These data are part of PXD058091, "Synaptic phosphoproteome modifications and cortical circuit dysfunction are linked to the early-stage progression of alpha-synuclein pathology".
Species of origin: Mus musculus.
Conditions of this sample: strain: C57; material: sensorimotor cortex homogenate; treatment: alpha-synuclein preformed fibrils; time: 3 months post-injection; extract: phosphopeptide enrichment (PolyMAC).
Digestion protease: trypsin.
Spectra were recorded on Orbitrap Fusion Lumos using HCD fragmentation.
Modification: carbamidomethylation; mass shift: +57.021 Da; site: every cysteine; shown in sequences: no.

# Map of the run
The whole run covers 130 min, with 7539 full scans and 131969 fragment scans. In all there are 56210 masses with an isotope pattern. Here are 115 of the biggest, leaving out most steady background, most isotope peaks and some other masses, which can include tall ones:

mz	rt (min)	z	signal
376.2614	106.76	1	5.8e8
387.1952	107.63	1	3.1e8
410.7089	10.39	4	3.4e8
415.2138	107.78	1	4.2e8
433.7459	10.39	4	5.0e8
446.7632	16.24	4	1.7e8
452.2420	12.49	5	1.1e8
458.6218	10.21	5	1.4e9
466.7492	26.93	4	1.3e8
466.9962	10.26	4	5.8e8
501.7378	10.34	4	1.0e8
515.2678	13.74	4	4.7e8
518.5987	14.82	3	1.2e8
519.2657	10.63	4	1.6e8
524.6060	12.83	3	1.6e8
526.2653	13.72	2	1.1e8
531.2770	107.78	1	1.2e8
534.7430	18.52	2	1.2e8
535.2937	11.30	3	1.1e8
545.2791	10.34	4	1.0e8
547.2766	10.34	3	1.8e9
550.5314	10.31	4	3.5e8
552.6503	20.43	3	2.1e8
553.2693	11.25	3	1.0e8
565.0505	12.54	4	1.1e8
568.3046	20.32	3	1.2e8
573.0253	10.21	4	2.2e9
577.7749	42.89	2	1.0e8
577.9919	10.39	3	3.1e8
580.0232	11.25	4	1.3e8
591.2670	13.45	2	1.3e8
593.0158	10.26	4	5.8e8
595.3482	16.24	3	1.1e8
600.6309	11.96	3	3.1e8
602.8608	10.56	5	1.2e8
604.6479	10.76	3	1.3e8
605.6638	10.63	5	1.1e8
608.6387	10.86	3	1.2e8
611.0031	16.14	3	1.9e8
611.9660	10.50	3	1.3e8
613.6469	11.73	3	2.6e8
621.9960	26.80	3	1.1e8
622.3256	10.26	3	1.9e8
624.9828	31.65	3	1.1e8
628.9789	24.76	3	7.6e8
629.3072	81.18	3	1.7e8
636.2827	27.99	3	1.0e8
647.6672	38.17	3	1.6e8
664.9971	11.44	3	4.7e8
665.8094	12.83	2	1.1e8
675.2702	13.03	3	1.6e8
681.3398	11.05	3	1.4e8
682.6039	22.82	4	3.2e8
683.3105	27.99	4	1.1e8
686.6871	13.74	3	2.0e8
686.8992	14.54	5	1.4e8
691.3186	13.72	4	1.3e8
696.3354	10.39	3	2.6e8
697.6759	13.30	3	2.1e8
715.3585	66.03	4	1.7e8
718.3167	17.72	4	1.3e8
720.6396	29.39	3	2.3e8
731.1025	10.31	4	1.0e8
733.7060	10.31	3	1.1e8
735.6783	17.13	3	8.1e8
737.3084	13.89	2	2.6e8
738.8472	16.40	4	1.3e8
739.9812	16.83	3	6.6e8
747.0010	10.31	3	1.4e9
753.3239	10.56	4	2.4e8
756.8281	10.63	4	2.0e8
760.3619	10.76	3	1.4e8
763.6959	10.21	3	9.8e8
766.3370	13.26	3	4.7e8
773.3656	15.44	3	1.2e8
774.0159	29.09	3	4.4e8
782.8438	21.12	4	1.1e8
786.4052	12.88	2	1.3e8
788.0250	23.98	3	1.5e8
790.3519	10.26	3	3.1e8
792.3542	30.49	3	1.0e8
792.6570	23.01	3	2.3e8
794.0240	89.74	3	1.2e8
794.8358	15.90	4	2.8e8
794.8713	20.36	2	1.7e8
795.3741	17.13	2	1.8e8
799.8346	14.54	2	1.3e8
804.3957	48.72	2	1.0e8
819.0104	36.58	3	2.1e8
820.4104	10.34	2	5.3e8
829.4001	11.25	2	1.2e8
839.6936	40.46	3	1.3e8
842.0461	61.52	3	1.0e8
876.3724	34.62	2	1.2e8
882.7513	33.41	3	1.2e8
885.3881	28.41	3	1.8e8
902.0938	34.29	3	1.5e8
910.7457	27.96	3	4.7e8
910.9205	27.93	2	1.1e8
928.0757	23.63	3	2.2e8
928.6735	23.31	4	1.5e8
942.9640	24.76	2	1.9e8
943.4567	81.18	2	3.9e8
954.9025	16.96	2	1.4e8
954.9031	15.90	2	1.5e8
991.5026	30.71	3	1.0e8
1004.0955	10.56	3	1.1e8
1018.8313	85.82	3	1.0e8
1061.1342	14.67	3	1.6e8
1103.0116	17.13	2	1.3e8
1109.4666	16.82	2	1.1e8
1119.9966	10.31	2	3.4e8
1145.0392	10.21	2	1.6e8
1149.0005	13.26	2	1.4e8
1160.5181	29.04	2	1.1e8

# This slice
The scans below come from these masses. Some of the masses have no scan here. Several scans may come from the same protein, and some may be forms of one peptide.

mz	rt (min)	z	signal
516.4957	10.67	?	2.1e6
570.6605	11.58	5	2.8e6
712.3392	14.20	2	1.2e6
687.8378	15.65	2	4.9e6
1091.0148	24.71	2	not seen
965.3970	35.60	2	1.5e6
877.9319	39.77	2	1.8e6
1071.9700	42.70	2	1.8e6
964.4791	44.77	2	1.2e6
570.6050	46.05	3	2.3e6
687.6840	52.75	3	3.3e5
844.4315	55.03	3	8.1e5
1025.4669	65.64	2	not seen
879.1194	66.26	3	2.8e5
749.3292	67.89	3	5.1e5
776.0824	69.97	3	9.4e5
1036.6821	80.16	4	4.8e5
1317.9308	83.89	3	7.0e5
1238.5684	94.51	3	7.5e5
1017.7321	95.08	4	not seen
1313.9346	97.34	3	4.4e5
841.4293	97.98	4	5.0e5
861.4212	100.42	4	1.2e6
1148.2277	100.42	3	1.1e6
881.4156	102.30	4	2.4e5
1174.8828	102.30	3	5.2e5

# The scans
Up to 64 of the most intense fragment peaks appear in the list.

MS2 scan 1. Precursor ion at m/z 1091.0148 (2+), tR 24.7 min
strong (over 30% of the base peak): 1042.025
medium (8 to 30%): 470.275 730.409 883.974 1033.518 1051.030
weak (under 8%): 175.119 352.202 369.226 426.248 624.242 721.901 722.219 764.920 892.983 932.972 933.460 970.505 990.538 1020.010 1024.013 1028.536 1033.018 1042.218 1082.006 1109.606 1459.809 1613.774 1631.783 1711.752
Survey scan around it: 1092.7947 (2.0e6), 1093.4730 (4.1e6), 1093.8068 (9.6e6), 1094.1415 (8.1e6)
Labelled peaks:
y1: 175.12
y3: 369.23
y4: 470.28
y11: 1109.61
y14: 1459.81
y14^2+: 730.41
b7: 722.22
b17: 1711.75
y3-NH3: 352.20
y14-NH3^2+: 721.90
y15-H3PO4^2+: 764.92
y17-H3PO4^2+: 883.97
b7-H3PO4: 624.24
b17-H3PO4: 1613.77
precursor-H3PO4^2+: 1042.03
precursor-H2O^2+: 1082.01
Suggested sequence: SGGDTHS(ph)PPRGLGPSIDTPPR (90%)
Source protein: SLIT-ROBO Rho GTPase-activating protein 3 (Srgap3, Q812A2)

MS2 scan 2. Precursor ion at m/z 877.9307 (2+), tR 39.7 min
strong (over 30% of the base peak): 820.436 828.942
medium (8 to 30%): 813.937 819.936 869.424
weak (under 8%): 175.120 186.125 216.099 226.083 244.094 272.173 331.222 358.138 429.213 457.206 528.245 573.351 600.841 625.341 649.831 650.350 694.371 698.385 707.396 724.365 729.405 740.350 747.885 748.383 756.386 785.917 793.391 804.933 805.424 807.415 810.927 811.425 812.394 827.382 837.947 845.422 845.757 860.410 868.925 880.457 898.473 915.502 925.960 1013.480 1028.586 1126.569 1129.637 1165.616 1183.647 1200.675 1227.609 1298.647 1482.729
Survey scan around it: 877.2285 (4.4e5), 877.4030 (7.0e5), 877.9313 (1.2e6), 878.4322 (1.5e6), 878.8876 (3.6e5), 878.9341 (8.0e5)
Labelled peaks:
y1: 175.12
y2: 331.22
y4: 573.35
y5: 740.35
y6: 827.38
y8: 1013.48
y9: 1126.57
y10: 1227.61
y11: 1298.65
y11^2+: 649.83
y13^2+: 756.39
b2: 244.09
b3: 358.14
b4: 457.21
b5: 528.25
y6-H3PO4: 729.41
y8-H3PO4: 915.50
y9-H3PO4: 1028.59
y10-H3PO4: 1129.64
y11-H3PO4: 1200.68
y11-H3PO4^2+: 600.84
y13-H3PO4^2+: 707.40
b2-H2O: 226.08
b7-H2O: 724.37
a2: 216.10
a4: 429.21
precursor-H3PO4^2+: 828.94
precursor-H2O^2+: 868.93
precursor-NH3^2+: 869.42
Suggested sequence: NENVATLSVSS(ph)LERR (80%); alternatively NENVATLSVS(ph)SLERR (15%)
The doubt is over which residue is modified.
Source protein: Adhesion G protein-coupled receptor B1 (Adgrb1, Q3UHD1)

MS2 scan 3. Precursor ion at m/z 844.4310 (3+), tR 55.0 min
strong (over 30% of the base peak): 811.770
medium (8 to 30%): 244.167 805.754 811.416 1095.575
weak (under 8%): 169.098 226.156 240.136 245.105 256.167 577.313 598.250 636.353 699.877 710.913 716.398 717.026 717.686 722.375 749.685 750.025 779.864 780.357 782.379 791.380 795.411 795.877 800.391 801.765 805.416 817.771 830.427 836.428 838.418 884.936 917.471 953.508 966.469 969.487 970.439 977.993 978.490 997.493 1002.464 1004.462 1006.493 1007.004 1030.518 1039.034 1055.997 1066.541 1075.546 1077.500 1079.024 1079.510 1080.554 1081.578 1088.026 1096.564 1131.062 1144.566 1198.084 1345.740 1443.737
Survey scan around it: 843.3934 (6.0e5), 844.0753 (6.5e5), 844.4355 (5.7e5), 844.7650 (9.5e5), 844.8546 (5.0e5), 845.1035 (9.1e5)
Labelled peaks:
y2: 244.17
y18^2+: 977.99
y22^3+: 811.42
b5: 577.31
b16^2+: 884.94
b17^2+: 966.47
b20^2+: 1088.03
b21^2+: 1144.57
y2-H2O: 226.16
y18-NH3^2+: 969.49
b2-H2O: 169.10
b8-H3PO4: 830.43
b14-H3PO4: 1443.74
b14-H3PO4^2+: 722.38
b17-H3PO4^2+: 917.47
b18-H2O^2+: 1007.00
b20-H3PO4^2+: 1039.03
b20-H2O^2+: 1079.02
b20-NH3^2+: 1079.51
b21-H3PO4^2+: 1095.58
precursor-H3PO4^3+: 811.77
precursor-H2O^3+: 838.42
y18^2+ iso1: 978.49
Suggested sequence: VSYARPSS(ph)ASIRDANLYVSGLPK (35%); alternatively VSYARPS(ph)SASIRDANLYVSGLPK (35%); alternatively VSYARPSSAS(ph)IRDANLYVSGLPK (20%)
The doubt is over which residue is modified.
Source protein: ELAV-like protein 4 (Elavl4, Q61701) (or a close relative)

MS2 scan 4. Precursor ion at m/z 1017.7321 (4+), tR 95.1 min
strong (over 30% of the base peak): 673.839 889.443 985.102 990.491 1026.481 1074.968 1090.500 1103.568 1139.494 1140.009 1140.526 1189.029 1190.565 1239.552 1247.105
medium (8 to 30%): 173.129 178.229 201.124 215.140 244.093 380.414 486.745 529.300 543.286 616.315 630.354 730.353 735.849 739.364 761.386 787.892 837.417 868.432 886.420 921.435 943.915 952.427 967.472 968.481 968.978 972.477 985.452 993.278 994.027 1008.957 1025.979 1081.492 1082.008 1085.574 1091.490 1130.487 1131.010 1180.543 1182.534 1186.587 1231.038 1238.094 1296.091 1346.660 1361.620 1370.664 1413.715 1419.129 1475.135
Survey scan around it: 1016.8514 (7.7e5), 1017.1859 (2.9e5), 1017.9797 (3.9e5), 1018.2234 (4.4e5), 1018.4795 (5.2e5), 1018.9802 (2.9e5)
Labelled peaks:
y12^2+: 735.85
y15^2+: 886.42
y16^2+: 943.92
y18^2+: 1074.97
y19^2+: 1139.49
y20^2+: 1189.03
y21^2+: 1239.55
y22^2+: 1296.09
y23^2+: 1361.62
y24^2+: 1419.13
y30^3+: 1180.54
b5: 529.30
b6: 630.35
b7: 761.39
b8: 889.44
b9: 990.49
b10: 1103.57
b11^2+: 616.32
b12: 1346.66
b12^2+: 673.84
b13^2+: 739.36
y14-H3PO4^2+: 787.89
y17-H3PO4^2+: 968.48
y17-NH3^2+: 1008.96
y18-H3PO4^2+: 1025.98
y19-H3PO4^2+: 1090.50
y19-H2O^2+: 1130.49
y21-H3PO4^2+: 1190.57
y21-NH3^2+: 1231.04
y22-H3PO4^2+: 1247.11
b9-H2O: 972.48
b9-H2O^2+: 486.75
b10-H2O: 1085.57
b10-H2O^2+: 543.29
b13-H2O^2+: 730.35
b15-H2O^2+: 837.42
b20-NH3^2+: 1140.53
internal TV-CO: 173.13
internal TV: 201.12
internal TL: 215.14
internal QD: 244.09
y17-H3PO4^2+ iso1: 968.98
y18-H3PO4^2+ iso1: 1026.48
Suggested sequence: KTLDATMQTLQDMLTVEDFDVSDAFQHSRSTES(ph)IK (40%); alternatively KTLDATMQTLQDMLTVEDFDVSDAFQHSRS(ph)TESIK (20%); alternatively KTLDATMQTLQDMLTVEDFDVSDAFQHS(ph)RSTESIK (20%); alternatively KTLDATMQTLQDMLTVEDFDVSDAFQHSRST(ph)ESIK (15%)
The doubt is over which residue is modified.
Source protein: SLIT-ROBO Rho GTPase-activating protein 3 (Srgap3, Q812A2)

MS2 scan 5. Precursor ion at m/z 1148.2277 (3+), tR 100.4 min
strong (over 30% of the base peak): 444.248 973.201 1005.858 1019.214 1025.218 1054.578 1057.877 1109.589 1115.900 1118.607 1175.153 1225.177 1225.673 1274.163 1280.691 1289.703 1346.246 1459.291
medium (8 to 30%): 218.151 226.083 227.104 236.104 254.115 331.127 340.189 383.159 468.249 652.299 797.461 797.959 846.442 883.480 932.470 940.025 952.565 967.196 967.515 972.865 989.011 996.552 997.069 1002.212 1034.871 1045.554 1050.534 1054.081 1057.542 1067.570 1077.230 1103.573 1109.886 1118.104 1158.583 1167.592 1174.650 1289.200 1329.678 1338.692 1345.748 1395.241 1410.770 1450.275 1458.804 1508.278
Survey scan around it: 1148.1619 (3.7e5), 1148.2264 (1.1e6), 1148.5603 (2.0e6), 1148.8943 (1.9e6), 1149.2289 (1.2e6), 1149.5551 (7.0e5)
Labelled peaks:
y2: 218.15
y4: 444.25
y9: 1050.53
y15^2+: 846.44
y17^2+: 932.47
y18^2+: 989.01
y19^2+: 1045.55
y23^2+: 1274.16
y9-H3PO4: 952.57
y15-H3PO4^2+: 797.46
y17-H3PO4^2+: 883.48
y18-H3PO4^2+: 940.03
y20-H3PO4^2+: 1054.08
y21-H3PO4^2+: 1118.10
y21-NH3^2+: 1158.58
y22-H3PO4^2+: 1174.65
y23-H3PO4^2+: 1225.18
y24-H3PO4^2+: 1289.20
y24-NH3^2+: 1329.68
y25-H3PO4^2+: 1345.75
y27-H3PO4^2+: 1458.80
b4-H3PO4: 331.13
internal PEL: 340.19
internal PELQ: 468.25
y15-H3PO4^2+ iso1: 797.96
y20-H3PO4^2+ iso1: 1054.58
y21-H3PO4^2+ iso1: 1118.61
y22-H3PO4^2+ iso1: 1175.15
y23-H3PO4^2+ iso1: 1225.67
y24-H3PO4^2+ iso1: 1289.70
y25-H3PO4^2+ iso1: 1346.25
Suggested sequence: SSSS(ph)PELQTLQDILGDLGDKIDIGRLS(ph)PEAK (45%); alternatively S(ph)SSSPELQTLQDILGDLGDKIDIGRLS(ph)PEAK (35%); alternatively SS(ph)SSPELQTLQDILGDLGDKIDIGRLS(ph)PEAK (10%); alternatively SSS(ph)SPELQTLQDILGDLGDKIDIGRLS(ph)PEAK (5%)
The doubt is over which residue is modified.
Source protein: Tuberin (Tsc2, Q61037)

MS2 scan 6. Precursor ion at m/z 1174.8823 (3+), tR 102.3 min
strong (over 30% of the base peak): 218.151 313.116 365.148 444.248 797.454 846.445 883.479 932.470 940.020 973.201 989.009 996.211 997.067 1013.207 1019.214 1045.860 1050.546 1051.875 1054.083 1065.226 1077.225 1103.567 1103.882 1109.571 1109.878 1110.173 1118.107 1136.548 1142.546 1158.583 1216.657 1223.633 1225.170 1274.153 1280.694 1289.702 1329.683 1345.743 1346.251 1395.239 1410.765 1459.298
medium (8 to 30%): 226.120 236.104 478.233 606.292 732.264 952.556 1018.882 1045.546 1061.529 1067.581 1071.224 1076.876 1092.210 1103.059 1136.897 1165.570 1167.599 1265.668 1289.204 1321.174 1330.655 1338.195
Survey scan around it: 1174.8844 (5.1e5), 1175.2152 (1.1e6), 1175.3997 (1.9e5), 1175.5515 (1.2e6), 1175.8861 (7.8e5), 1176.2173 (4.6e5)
Labelled peaks:
y2: 218.15
y4: 444.25
y9: 1050.55
y10: 1165.57
y15^2+: 846.45
y17^2+: 932.47
y18^2+: 989.01
y19^2+: 1045.55
y20^2+: 1103.06
y22^2+: 1223.63
y23^2+: 1274.15
y24^2+: 1338.20
y9-H3PO4: 952.56
y10-H3PO4: 1067.58
y15-H3PO4^2+: 797.45
y17-H3PO4^2+: 883.48
y18-H3PO4^2+: 940.02
y20-H3PO4^2+: 1054.08
y21-H3PO4^2+: 1118.11
y21-NH3^2+: 1158.58
y23-H3PO4^2+: 1225.17
y23-NH3^2+: 1265.67
y24-H3PO4^2+: 1289.20
y24-NH3^2+: 1329.68
y25-H3PO4^2+: 1345.74
y20^2+ iso1: 1103.57
y25-H3PO4^2+ iso1: 1346.25
Suggested sequence: S(ph)SSS(ph)PELQTLQDILGDLGDKIDIGRLS(ph)PEAK (25%); alternatively SSS(ph)S(ph)PELQTLQDILGDLGDKIDIGRLS(ph)PEAK (20%); alternatively SS(ph)SS(ph)PELQTLQDILGDLGDKIDIGRLS(ph)PEAK (20%); alternatively S(ph)SS(ph)SPELQTLQDILGDLGDKIDIGRLS(ph)PEAK (5%)
The doubt is over which residue is modified.
Source protein: Tuberin (Tsc2, Q61037), if the peptide is right

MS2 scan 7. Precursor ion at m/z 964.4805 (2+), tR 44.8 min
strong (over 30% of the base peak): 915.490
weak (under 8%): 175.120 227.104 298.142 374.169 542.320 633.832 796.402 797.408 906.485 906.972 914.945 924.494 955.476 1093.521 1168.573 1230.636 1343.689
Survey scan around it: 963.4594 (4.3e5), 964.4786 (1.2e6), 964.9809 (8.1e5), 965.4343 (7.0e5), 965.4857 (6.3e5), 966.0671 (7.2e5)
Labelled peaks:
y1: 175.12
y4: 542.32
b4: 374.17
y10-H3PO4: 1230.64
b8-H2O: 797.41
precursor-H3PO4^2+: 915.49
precursor-H2O^2+: 955.48
Suggested sequence: SSQALLSQLYQS(ph)PNRR (75%); alternatively SSQALLS(ph)QLYQSPNRR (15%)
The doubt is over which residue is modified.
Source protein: ELAV-like protein 4 (Elavl4, Q61701)

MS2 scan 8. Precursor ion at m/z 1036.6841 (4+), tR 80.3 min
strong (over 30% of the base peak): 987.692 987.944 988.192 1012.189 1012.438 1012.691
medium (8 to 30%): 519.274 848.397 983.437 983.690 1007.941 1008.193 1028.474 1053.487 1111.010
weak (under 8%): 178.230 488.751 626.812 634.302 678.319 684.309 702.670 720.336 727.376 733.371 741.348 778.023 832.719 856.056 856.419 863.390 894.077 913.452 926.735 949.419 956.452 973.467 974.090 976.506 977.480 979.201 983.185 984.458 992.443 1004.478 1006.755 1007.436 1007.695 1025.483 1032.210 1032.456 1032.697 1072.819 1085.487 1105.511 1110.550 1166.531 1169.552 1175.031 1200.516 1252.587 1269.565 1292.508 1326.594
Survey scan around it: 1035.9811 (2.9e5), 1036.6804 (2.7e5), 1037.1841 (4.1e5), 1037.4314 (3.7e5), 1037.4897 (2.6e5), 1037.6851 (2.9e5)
Labelled peaks:
y4: 519.27
y5: 634.30
y6: 733.37
y7: 848.40
y8: 976.51
y8^2+: 488.75
y9: 1105.51
y10: 1252.59
y10^2+: 626.81
y11^2+: 684.31
y16^2+: 956.45
y18^2+: 1053.49
y18^3+: 702.67
b6: 727.38
b7: 856.42
b8: 913.45
b9: 1028.47
b10: 1085.49
b11: 1200.52
Suggested sequence: VVDRQEEGN(deam)GDS(ph)GGS(ph)FQNGHAQLMTDFEKDVDLACR as its M+1 isotope (85%)
Source protein: Adhesion G protein-coupled receptor B1 (Adgrb1, Q3UHD1)

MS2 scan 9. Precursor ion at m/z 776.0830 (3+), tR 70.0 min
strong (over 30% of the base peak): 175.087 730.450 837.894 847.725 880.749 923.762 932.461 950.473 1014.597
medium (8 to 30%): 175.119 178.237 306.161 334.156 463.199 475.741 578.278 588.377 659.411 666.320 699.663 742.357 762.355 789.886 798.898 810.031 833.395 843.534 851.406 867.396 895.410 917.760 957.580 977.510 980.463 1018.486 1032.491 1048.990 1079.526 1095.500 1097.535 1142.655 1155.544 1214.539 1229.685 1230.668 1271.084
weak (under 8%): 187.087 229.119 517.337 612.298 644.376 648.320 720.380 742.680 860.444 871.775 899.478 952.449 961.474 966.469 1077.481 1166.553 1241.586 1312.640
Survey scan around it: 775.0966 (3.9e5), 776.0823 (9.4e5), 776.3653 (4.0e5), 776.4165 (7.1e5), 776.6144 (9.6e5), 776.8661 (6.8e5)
Labelled peaks:
y5: 517.34
y6: 588.38
y7: 659.41
y8: 730.45
y9: 843.53
y10: 957.58
y11: 1014.60
y13: 1142.66
y14: 1229.69
b6: 666.32
b9: 851.41
b10: 950.47
b10^2+: 475.74
b11: 1097.54
b13: 1241.59
b14: 1312.64
b16^2+: 742.36
b17^2+: 798.90
b6-H2O: 648.32
b8-H2O: 762.36
b9-H2O: 833.40
b10-H2O: 932.46
b11-H2O: 1079.53
b12-H2O: 1166.55
b13-H2O^2+: 612.30
b17-H2O^2+: 789.89
Suggested sequence: EQASHLGGAVFSGAGNIAAATGLVK (99%)
Source protein: Beta-synuclein (Sncb, Q91ZZ3)

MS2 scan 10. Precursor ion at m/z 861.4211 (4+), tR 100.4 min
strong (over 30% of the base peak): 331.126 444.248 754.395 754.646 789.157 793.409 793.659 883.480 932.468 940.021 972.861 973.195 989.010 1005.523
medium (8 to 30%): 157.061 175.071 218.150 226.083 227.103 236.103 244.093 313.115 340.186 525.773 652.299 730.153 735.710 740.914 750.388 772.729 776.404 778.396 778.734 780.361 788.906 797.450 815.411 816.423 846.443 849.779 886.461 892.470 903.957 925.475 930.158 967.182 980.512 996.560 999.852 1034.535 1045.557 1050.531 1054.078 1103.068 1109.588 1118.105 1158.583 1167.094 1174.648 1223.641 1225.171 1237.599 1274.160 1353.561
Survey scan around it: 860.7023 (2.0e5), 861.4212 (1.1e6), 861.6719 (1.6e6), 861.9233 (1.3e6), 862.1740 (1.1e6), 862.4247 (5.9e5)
Labelled peaks:
y2: 218.15
y4: 444.25
y9: 1050.53
y9^2+: 525.77
y15^2+: 846.44
y16^2+: 903.96
y17^2+: 932.47
y18^2+: 989.01
y19^2+: 1045.56
y20^2+: 1103.07
y20^3+: 735.71
y21^2+: 1167.09
y21^3+: 778.40
y22^2+: 1223.64
y23^2+: 1274.16
y23^3+: 849.78
y24^3+: 892.47
y25^3+: 930.16
y27^3+: 1005.52
b2: 175.07
b12: 1353.56
y14-H3PO4^2+: 740.91
y15-H3PO4^2+: 797.45
y17-H3PO4^2+: 883.48
y18-H3PO4^2+: 940.02
y19-H3PO4^2+: 996.56
y20-H3PO4^2+: 1054.08
y21-H3PO4^2+: 1118.11
y21-NH3^2+: 1158.58
y22-H3PO4^2+: 1174.65
y23-H3PO4^2+: 1225.17
b2-H2O: 157.06
b3-H2O: 244.09
b4-H3PO4: 331.13
internal PE: 227.10
internal PEL: 340.19
y21^3+ iso1: 778.73
Suggested sequence: SSSS(ph)PELQTLQDILGDLGDKIDIGRLS(ph)PEAK (50%); alternatively SSS(ph)SPELQTLQDILGDLGDKIDIGRLS(ph)PEAK (25%); alternatively S(ph)SSSPELQTLQDILGDLGDKIDIGRLS(ph)PEAK (15%); alternatively SS(ph)SSPELQTLQDILGDLGDKIDIGRLS(ph)PEAK (10%)
The doubt is over which residue is modified.
Source protein: Tuberin (Tsc2, Q61037)

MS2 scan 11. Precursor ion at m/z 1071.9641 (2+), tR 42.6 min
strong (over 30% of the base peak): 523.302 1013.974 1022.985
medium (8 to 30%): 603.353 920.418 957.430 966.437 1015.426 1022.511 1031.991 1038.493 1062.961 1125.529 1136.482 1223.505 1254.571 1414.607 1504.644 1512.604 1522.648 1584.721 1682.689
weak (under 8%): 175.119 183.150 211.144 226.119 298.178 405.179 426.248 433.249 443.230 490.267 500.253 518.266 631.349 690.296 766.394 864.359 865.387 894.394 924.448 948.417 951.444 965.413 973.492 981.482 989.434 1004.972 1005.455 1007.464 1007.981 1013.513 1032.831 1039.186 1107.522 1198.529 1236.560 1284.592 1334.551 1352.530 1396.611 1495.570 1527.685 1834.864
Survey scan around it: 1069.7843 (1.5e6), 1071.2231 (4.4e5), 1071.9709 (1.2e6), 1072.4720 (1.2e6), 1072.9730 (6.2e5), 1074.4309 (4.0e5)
Labelled peaks:
y1: 175.12
y4: 426.25
y5: 523.30
y6: 690.30
y8: 864.36
y9: 965.41
y11: 1136.48
y12: 1223.51
y13: 1352.53
y14: 1512.60
y16: 1682.69
y19^2+: 1015.43
b2: 211.14
b3: 298.18
b5: 518.27
b6: 631.35
b8: 920.42
b9: 1007.46
y8-H3PO4: 766.39
y10-H3PO4: 981.48
y11-H3PO4: 1038.49
y12-H3PO4: 1125.53
y13-H3PO4: 1254.57
y13-H2O: 1334.55
y14-H3PO4: 1414.61
y14-NH3: 1495.57
y15-H3PO4: 1527.69
y16-H3PO4: 1584.72
y19-H3PO4^2+: 966.44
b4-H2O: 443.23
b5-H2O: 500.25
b9-H2O: 989.43
b15-H3PO4: 1522.65
a2: 183.15
a5: 490.27
a6: 603.35
precursor-H3PO4^2+: 1022.99
precursor-H2O^2+: 1062.96
internal PSYG: 405.18
Suggested sequence: LPSYGLCESGNTSSS(ph)PPGPR (95%)
Source protein: Calcium-binding and coiled-coil domain-containing protein 1 (Calcoco1, Q8CGU1)

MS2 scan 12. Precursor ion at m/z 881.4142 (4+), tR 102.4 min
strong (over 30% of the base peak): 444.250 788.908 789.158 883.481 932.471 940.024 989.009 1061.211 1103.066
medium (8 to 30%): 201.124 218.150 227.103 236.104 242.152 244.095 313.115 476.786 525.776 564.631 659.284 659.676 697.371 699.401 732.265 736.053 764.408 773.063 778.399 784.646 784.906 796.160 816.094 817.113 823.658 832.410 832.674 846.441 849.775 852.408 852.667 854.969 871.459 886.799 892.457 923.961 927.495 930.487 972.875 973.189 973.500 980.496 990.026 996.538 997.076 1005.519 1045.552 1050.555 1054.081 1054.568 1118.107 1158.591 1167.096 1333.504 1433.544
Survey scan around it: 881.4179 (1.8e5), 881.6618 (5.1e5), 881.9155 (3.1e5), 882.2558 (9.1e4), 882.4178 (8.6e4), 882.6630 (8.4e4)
Labelled peaks:
y2: 218.15
y4: 444.25
y9^2+: 525.78
y15^2+: 846.44
y15^3+: 564.63
y17^2+: 932.47
y18^2+: 989.01
y18^3+: 659.68
y19^2+: 1045.55
y19^3+: 697.37
y20^2+: 1103.07
y21^2+: 1167.10
y21^3+: 778.40
y22^3+: 816.09
y23^3+: 849.78
y24^3+: 892.46
y27^3+: 1005.52
y2-NH3: 201.12
y9-H3PO4^2+: 476.79
y16-H3PO4^2+: 854.97
y17-H3PO4^2+: 883.48
y17-NH3^2+: 923.96
y18-H3PO4^2+: 940.02
y18-NH3^2+: 980.50
y20-H3PO4^2+: 1054.08
y21-H3PO4^2+: 1118.11
y21-NH3^2+: 1158.59
b3-H3PO4: 244.10
internal PE: 227.10
internal LQ: 242.15
Suggested sequence: S(ph)SSS(ph)PELQTLQDILGDLGDKIDIGRLS(ph)PEAK (45%); alternatively SS(ph)SS(ph)PELQTLQDILGDLGDKIDIGRLS(ph)PEAK (20%); alternatively SSS(ph)S(ph)PELQTLQDILGDLGDKIDIGRLS(ph)PEAK (15%)
The doubt is over which residue is modified.
Source protein: Tuberin (Tsc2, Q61037), if the peptide is right

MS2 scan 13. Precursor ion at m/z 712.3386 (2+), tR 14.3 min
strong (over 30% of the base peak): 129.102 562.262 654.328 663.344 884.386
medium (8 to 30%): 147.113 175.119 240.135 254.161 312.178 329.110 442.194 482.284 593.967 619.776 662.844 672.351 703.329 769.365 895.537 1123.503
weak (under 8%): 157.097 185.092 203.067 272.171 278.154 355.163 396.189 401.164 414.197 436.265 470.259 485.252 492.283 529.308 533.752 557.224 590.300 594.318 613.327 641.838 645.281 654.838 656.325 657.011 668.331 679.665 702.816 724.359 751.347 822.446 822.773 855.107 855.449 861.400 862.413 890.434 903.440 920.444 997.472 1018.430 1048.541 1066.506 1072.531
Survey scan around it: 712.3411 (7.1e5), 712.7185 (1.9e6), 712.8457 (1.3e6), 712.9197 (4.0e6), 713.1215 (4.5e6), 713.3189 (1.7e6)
Labelled peaks:
y1: 147.11
y2: 278.15
y7: 890.43
b2: 254.16
b8: 1018.43
y1-H2O: 129.10
y9-H3PO4: 1072.53
b4-H3PO4: 436.27
b8-H3PO4: 920.44
b9-H3PO4: 1048.54
b10-H3PO4^2+: 590.30
precursor-H3PO4^2+: 663.34
precursor-H2O^2+: 703.33
Suggested sequence: RPS(ph)LPEEEKMK (99%)
Source protein: Adhesion G protein-coupled receptor B1 (Adgrb1, Q3UHD1)

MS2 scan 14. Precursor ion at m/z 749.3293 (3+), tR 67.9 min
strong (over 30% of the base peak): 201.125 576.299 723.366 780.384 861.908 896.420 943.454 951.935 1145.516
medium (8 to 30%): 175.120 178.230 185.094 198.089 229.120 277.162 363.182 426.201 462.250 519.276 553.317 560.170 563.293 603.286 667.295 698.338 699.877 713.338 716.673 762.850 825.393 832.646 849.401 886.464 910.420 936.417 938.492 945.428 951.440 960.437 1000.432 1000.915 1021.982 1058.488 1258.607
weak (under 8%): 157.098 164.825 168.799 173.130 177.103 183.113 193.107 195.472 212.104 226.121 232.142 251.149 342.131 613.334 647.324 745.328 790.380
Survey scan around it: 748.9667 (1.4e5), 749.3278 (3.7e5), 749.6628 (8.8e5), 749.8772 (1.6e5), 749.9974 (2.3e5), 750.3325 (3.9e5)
Labelled peaks:
y1: 175.12
y2: 232.14
y3: 363.18
y4: 462.25
y5: 519.28
y6: 576.30
y7: 723.37
y8: 780.38
y9: 943.45
y10: 1058.49
y11: 1145.52
y12: 1258.61
y13^2+: 698.34
y14^2+: 762.85
y16^2+: 861.91
b2: 229.12
y17-H3PO4^2+: 896.42
y17-H2O^2+: 936.42
y18-H3PO4^2+: 960.44
y18-H2O^2+: 1000.43
y18-NH3^2+: 1000.92
b4-H3PO4: 426.20
b11-H3PO4^2+: 603.29
a2: 201.13
precursor-H3PO4^3+: 716.67
internal GV: 157.10
Suggested sequence: DLQS(ph)PTEHISDYGFGGVMGR (99%)
Source protein: SLIT-ROBO Rho GTPase-activating protein 3 (Srgap3, Q812A2)

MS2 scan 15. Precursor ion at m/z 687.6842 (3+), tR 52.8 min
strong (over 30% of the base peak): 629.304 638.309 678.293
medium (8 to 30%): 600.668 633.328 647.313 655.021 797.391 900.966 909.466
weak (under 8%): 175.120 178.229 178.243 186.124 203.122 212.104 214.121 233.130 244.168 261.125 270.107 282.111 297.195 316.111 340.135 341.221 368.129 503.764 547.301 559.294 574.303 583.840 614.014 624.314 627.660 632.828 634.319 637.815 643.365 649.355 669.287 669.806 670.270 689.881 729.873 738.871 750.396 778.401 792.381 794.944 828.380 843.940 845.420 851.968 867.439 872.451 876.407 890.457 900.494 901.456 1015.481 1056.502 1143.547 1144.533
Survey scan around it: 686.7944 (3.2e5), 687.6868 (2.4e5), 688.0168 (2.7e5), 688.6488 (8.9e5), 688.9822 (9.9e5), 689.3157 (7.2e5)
Labelled peaks:
y9^2+: 559.29
y10^2+: 632.83
y12^2+: 738.87
y14^2+: 843.94
y15^2+: 872.45
y16^2+: 900.97
y17^3+: 633.33
b2: 261.13
b8: 797.39
y10-H3PO4^2+: 583.84
y10-NH3^2+: 624.31
y12-H3PO4^2+: 689.88
y12-H2O^2+: 729.87
y14-H3PO4^2+: 794.94
y16-H3PO4^2+: 851.97
y17-H3PO4^2+: 900.49
b15-H2O^2+: 828.38
a2: 233.13
precursor-H3PO4^3+: 655.02
Suggested sequence: YPGGPLPDFPNHS(ph)LTLKK (60%); alternatively YPGGPLPDFPNHSLT(ph)LKK (30%)
The doubt is over which residue is modified.
Source protein: Adhesion G protein-coupled receptor B1 (Adgrb1, Q3UHD1)

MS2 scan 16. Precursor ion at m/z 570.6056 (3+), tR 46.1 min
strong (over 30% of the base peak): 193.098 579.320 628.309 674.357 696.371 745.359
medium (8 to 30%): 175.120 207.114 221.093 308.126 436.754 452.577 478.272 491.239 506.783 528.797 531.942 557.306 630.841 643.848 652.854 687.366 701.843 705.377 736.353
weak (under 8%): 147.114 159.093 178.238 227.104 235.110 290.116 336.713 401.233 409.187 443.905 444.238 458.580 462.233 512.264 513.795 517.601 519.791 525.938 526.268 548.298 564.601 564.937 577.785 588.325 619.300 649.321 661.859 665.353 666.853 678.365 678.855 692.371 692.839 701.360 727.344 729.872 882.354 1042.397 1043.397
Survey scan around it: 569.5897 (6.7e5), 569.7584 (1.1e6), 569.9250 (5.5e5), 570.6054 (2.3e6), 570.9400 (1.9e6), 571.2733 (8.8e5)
Labelled peaks:
y1: 175.12
y5^2+: 336.71
y6^2+: 401.23
y7^2+: 436.75
y9^2+: 577.79
y10^2+: 628.31
y11^2+: 701.84
y12^2+: 745.36
b2: 221.09
b3: 308.13
y8-H3PO4^2+: 478.27
y9-H3PO4^2+: 528.80
y10-H3PO4^2+: 579.32
y10-H2O^2+: 619.30
y11-H3PO4^2+: 652.85
y11-H2O^2+: 692.84
y12-H3PO4^2+: 696.37
y12-H2O^2+: 736.35
b3-H2O: 290.12
a2: 193.10
precursor-H2O^3+: 564.60
internal SF-CO: 207.11
internal SF: 235.11
precursor-H2O^3+ iso1: 564.94
Suggested sequence: GYSFTTT(ph)AEREIVR (90%); alternatively GYSFTT(ph)TAEREIVR (10%)
The doubt is over which residue is modified.
Source protein: Actin, cytoplasmic 1 (Actb, P60710) (or a close relative)

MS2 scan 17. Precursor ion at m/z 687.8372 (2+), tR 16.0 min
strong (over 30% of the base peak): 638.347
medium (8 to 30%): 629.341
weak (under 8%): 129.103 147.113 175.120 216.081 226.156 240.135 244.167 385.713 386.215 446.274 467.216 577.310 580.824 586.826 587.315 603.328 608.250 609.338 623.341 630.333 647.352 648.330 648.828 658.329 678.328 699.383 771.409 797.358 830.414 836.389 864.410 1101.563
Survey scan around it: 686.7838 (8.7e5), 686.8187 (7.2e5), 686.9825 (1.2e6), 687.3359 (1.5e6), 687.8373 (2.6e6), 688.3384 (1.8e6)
Labelled peaks:
y1: 175.12
y4: 446.27
y7: 797.36
b5: 577.31
y7-H3PO4: 699.38
b8-H3PO4: 830.41
b11-H3PO4: 1101.56
precursor-H3PO4^2+: 638.35
precursor-H2O^2+: 678.33
Suggested sequence: VSYARPSS(ph)ASIR as its M+1 isotope (35%); alternatively VSYARPS(ph)SASIR as its M+1 isotope (20%)
The doubt is over which residue is modified.
Source protein: ELAV-like protein 4 (Elavl4, Q61701) (or a close relative), if the peptide is right

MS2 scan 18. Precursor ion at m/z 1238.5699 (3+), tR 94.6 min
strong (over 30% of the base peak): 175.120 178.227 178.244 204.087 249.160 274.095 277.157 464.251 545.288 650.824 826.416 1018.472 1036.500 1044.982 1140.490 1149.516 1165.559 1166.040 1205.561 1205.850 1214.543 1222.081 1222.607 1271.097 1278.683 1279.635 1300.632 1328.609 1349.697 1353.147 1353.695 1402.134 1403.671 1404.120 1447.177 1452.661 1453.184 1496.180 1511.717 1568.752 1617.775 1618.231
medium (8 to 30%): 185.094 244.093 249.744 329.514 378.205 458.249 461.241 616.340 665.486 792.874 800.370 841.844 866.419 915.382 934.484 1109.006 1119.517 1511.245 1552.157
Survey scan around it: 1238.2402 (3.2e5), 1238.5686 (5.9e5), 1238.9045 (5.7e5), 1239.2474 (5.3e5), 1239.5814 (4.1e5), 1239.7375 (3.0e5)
Labelled peaks:
y1: 175.12
y3: 458.25
y4: 545.29
y8: 1018.47
y11: 1300.63
y11^2+: 650.82
y21^2+: 1214.54
y22^2+: 1271.10
y23^2+: 1328.61
y24^2+: 1402.13
y25^2+: 1452.66
y26^2+: 1496.18
b2: 277.16
b3: 378.21
y15-H3PO4^2+: 792.87
y16-H3PO4^2+: 866.42
y19-H3PO4^2+: 1044.98
y20-H3PO4^2+: 1109.01
y20-NH3^2+: 1149.52
y21-H3PO4^2+: 1165.56
y23-H3PO4^2+: 1279.64
y24-H3PO4^2+: 1353.15
y25-H3PO4^2+: 1403.67
y26-H3PO4^2+: 1447.18
y27-H3PO4^2+: 1511.25
y28-H3PO4^2+: 1568.75
b4-H2O: 461.24
b25-NH3^2+: 1404.12
a2: 249.16
precursor-H3PO4^3+: 1205.56
internal SP: 185.09
internal DQ: 244.09
Suggested sequence: LYTTDQSTFDILQDLEFSAGS(ph)PGKETNESPWR as its M+1 isotope (60%); alternatively LYTTDQSTFDILQDLEFS(ph)AGSPGKETNESPWR as its M+1 isotope (40%)
The doubt is over which residue is modified.
Source protein: Glucocorticoid receptor (Nr3c1, P06537)

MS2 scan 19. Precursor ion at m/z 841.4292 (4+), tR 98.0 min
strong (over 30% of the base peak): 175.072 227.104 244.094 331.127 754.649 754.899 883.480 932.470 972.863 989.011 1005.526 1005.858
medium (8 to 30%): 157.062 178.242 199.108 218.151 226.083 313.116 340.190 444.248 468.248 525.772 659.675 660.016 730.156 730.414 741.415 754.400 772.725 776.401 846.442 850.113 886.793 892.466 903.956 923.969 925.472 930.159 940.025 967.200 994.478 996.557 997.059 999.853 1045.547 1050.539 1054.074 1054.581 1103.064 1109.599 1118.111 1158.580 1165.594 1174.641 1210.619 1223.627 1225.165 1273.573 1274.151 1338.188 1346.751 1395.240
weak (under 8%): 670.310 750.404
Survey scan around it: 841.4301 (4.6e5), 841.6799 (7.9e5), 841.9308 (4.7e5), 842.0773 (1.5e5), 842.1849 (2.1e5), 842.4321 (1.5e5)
Labelled peaks:
y2: 218.15
y4: 444.25
y9: 1050.54
y9^2+: 525.77
y15^2+: 846.44
y16^2+: 903.96
y17^2+: 932.47
y18^2+: 989.01
y18^3+: 659.68
y19^2+: 1045.55
y20^2+: 1103.06
y22^2+: 1223.63
y23^2+: 1274.15
y24^2+: 1338.19
y24^3+: 892.47
y25^3+: 930.16
y27^3+: 1005.53
b2: 175.07
b11: 1158.58
y17-H3PO4^2+: 883.48
y18-H3PO4^2+: 940.03
y19-H3PO4^2+: 996.56
y20-H3PO4^2+: 1054.07
y21-H3PO4^2+: 1118.11
y22-H3PO4^2+: 1174.64
y23-H3PO4^2+: 1225.17
b2-H2O: 157.06
b3-H2O: 244.09
b4-H2O: 331.13
b7-H2O: 670.31
internal PE-CO: 199.11
internal PE: 227.10
internal PEL: 340.19
internal PELQ: 468.25
y18^3+ iso1: 660.02
y19-H3PO4^2+ iso1: 997.06
y27^3+ iso1: 1005.86
y20-H3PO4^2+ iso1: 1054.58
Suggested sequence: SSSSPELQTLQDILGDLGDKIDIGRLS(ph)PEAK (99%)
Source protein: Tuberin (Tsc2, Q61037)

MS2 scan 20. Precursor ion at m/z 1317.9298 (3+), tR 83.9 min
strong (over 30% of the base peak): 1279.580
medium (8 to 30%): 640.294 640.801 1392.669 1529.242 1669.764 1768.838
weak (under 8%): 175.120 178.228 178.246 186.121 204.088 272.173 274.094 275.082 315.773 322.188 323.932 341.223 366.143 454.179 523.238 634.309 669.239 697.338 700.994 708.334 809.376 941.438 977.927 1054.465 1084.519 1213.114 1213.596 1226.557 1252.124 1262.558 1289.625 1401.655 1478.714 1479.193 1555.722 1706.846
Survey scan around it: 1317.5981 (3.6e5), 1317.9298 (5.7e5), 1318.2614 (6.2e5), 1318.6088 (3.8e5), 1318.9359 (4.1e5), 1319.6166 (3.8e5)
Labelled peaks:
y1: 175.12
y2: 322.19
y5: 708.33
y6: 809.38
y8: 1054.47
y10: 1279.58
y10^2+: 640.29
y11: 1392.67
y12: 1555.72
y13: 1669.76
y14: 1768.84
y20^2+: 1213.60
y26^2+: 1478.71
y27^2+: 1529.24
y32^3+: 1226.56
b2: 275.08
y10-NH3: 1262.56
b6-H3PO4: 669.24
y10^2+ iso1: 640.80
Suggested sequence: NCPS(ph)PMQTGAATDDSKTN(deam)LIVNYLPQNMTQEEFR (45%); alternatively NCPS(ph)PMQTGAATDDSKTNLIVNYLPQNMTQEEFR as its M+1 isotope (35%)
The extra dalton could be deamidation or an isotope peak.
Source protein: ELAV-like protein 4 (Elavl4, Q61701), if the peptide is right

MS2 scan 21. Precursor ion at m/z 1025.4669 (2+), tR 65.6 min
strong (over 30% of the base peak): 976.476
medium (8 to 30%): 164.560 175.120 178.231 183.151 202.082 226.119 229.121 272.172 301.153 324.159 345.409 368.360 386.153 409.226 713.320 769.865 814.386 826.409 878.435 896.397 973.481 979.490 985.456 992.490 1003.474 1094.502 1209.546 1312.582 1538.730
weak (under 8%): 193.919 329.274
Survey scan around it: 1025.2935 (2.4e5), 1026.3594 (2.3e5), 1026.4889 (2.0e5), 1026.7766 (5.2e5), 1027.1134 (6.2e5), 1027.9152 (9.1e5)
Labelled peaks:
y1: 175.12
y3: 409.23
y7: 878.44
y8: 979.49
y9: 1094.50
y10: 1209.55
b2: 202.08
b3: 301.15
y12-H3PO4^2+: 713.32
y13-H3PO4: 1538.73
y13-H3PO4^2+: 769.87
y14-H3PO4^2+: 826.41
b9-H3PO4: 973.48
precursor-H3PO4^2+: 976.48
Suggested sequence: SNVLLS(ph)FDDTPEKDSFR (99%)
Source protein: Tuberin (Tsc2, Q61037)

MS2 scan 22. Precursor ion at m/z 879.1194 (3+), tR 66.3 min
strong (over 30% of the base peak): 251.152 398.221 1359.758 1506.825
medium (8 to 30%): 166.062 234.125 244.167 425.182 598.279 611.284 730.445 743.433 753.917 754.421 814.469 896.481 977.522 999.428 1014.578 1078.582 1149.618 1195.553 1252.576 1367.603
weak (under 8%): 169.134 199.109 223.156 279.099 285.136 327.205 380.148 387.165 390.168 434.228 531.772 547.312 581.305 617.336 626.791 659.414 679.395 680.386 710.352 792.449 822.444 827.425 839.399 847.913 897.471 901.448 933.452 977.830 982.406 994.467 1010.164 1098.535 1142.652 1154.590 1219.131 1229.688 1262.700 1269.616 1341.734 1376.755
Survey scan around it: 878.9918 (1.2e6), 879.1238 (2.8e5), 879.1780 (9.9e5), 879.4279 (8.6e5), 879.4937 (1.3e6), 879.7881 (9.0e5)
Relative to scan 9, the neutral mass is about 309.11 Da heavier. Shared peaks include scan 9's y7, y8, y13 and y14.
Labelled peaks:
y7: 659.41
y8: 730.45
y13: 1142.65
y14: 1229.69
y15: 1376.76
y19-NH3^2+: 822.44
y26-NH3^2+: 1219.13
b11-H3PO4^2+: 531.77
b12-H3PO4^2+: 581.31
b18-H3PO4^2+: 847.91
Suggested sequence: T(ph)KEQASHLGGAVFSGAGNIAAATGLVK (80%); alternatively TKEQAS(ph)HLGGAVFSGAGNIAAATGLVK (10%)
The doubt is over which residue is modified.
Source protein: Beta-synuclein (Sncb, Q91ZZ3)
Probably co-isolated: IHFPLATYAPVISAEK, charge 2, m/z 878.99; its peaks: b2 251.15, b3 398.22, y4 434.23, y5 547.31, b6 679.40, y7 743.43, y8 814.47, y10 1078.58, y11 1149.62, y12 1262.70, y13 1359.76, y14 1506.83

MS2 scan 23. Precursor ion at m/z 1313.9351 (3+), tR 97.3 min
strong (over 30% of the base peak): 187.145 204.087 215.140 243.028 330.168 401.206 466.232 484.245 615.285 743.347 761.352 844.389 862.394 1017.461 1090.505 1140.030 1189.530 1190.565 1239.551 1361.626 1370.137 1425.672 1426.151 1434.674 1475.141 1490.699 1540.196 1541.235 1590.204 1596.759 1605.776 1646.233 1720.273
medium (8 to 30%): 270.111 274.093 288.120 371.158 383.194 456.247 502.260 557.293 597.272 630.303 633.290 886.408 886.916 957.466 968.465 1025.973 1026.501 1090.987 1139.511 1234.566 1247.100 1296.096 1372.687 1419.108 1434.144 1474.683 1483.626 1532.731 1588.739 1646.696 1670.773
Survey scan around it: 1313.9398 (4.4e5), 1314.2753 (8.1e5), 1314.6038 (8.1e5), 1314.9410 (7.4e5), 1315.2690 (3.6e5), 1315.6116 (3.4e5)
Labelled peaks:
y15^2+: 886.41
y17^2+: 1017.46
y21^2+: 1239.55
y22^2+: 1296.10
y23^2+: 1361.63
y24^2+: 1419.11
y27^2+: 1590.20
b2: 215.14
b3: 330.17
b4: 401.21
b5: 502.26
b6: 633.29
b7: 761.35
b8: 862.39
y4-NH3^2+: 270.11
y10-H2O: 1234.57
y12-H3PO4: 1372.69
y17-H3PO4^2+: 968.47
y18-H3PO4^2+: 1025.97
y19-H3PO4^2+: 1090.51
y20-H3PO4^2+: 1140.03
y21-H3PO4^2+: 1190.57
y22-H3PO4^2+: 1247.10
y24-H3PO4^2+: 1370.14
y25-H3PO4^2+: 1434.14
y26-H3PO4^2+: 1490.70
y27-H3PO4^2+: 1541.24
y29-H3PO4^2+: 1670.77
b4-H2O: 383.19
b5-H2O: 484.25
b6-H2O: 615.29
b7-H2O: 743.35
b8-H2O: 844.39
b9-H2O: 957.47
a2: 187.15
internal DAT: 288.12
y15^2+ iso1: 886.92
Suggested sequence: TLDATMQTLQDMLTVEDFDVSDAFQHSRSTES(ph)IK (35%); alternatively TLDATMQTLQDMLTVEDFDVSDAFQHSRS(ph)TESIK (20%); alternatively TLDATMQTLQDMLTVEDFDVSDAFQHS(ph)RSTESIK (20%); alternatively TLDATMQTLQDMLTVEDFDVSDAFQHSRST(ph)ESIK (15%)
The doubt is over which residue is modified.
Source protein: SLIT-ROBO Rho GTPase-activating protein 3 (Srgap3, Q812A2)

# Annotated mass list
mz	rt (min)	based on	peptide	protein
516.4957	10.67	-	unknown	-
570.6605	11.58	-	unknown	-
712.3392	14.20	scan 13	RPS(ph)LPEEEKMK	Adgrb1
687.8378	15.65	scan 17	VSYARPSS(ph)ASIR as its M+1 isotope (only a guess)	Elavl4 (or a close relative), if the peptide is right
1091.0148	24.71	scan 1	SGGDTHS(ph)PPRGLGPSIDTPPR	Srgap3
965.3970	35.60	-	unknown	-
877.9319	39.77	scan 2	NENVATLSVSS(ph)LERR (site uncertain)	Adgrb1
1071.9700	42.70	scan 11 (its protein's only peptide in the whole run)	LPSYGLCESGNTSSS(ph)PPGPR	Calcoco1 (rests on one peptide)
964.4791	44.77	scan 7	SSQALLSQLYQS(ph)PNRR (site uncertain)	Elavl4
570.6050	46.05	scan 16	GYSFTTT(ph)AEREIVR (site uncertain)	Actb (or a close relative)
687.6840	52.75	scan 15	YPGGPLPDFPNHS(ph)LTLKK (site uncertain)	Adgrb1
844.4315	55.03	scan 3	VSYARPSS(ph)ASIRDANLYVSGLPK (site uncertain)	Elavl4 (or a close relative)
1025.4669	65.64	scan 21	SNVLLS(ph)FDDTPEKDSFR	Tsc2
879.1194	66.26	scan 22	T(ph)KEQASHLGGAVFSGAGNIAAATGLVK (site uncertain)	Sncb
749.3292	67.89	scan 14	DLQS(ph)PTEHISDYGFGGVMGR	Srgap3
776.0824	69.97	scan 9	EQASHLGGAVFSGAGNIAAATGLVK	Sncb
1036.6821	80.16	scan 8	VVDRQEEGN(deam)GDS(ph)GGS(ph)FQNGHAQLMTDFEKDVDLACR as its M+1 isotope	Adgrb1
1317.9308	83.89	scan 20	NCPS(ph)PMQTGAATDDSKTN(deam)LIVNYLPQNMTQEEFR (only a guess)	Elavl4, if the peptide is right
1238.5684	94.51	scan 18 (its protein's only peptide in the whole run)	LYTTDQSTFDILQDLEFSAGS(ph)PGKETNESPWR as its M+1 isotope (site uncertain)	Nr3c1 (rests on one peptide)
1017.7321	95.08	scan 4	KTLDATMQTLQDMLTVEDFDVSDAFQHSRSTES(ph)IK (site uncertain)	Srgap3
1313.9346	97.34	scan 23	TLDATMQTLQDMLTVEDFDVSDAFQHSRSTES(ph)IK (site uncertain)	Srgap3
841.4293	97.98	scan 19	SSSSPELQTLQDILGDLGDKIDIGRLS(ph)PEAK	Tsc2
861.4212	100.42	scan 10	SSSS(ph)PELQTLQDILGDLGDKIDIGRLS(ph)PEAK (site uncertain)	Tsc2
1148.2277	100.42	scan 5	SSSS(ph)PELQTLQDILGDLGDKIDIGRLS(ph)PEAK (site uncertain)	Tsc2
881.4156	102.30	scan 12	S(ph)SSS(ph)PELQTLQDILGDLGDKIDIGRLS(ph)PEAK (only a guess)	Tsc2, if the peptide is right
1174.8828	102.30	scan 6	S(ph)SSS(ph)PELQTLQDILGDLGDKIDIGRLS(ph)PEAK (only a guess)	Tsc2, if the peptide is right

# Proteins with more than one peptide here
- Scans 1, 4, 14 and 23: 4 peptides of SLIT-ROBO Rho GTPase-activating protein 3 (Srgap3, Q812A2). These scans cover residues 378-412, 834-853 and 868-888 of its 1099 residues.
- Scans 2, 8, 13 and 15: 4 peptides of Adhesion G protein-coupled receptor B1 (Adgrb1, Q3UHD1). These scans cover residues 1199-1234, 1255-1265, 1292-1309 and 1457-1471 of its 1582 residues.
- Scans 3 and 7: 2 peptides of ELAV-like protein 4 (Elavl4, Q61701). These scans cover residues 124-146 and 222-237 of its 385 residues. 1 of the peptides could also come from a close relative. Scans 17 and 20 may belong here too.
- Scans 5, 10, 19 and 21: 2 peptides of Tuberin (Tsc2, Q61037). These scans cover residues 918-934 and 1386-1416 of its 1814 residues. Scans 6 and 12 may belong here too.
- Scans 9 and 22: 2 peptides of Beta-synuclein (Sncb, Q91ZZ3). These scans cover residues 58-84 of its 133 residues.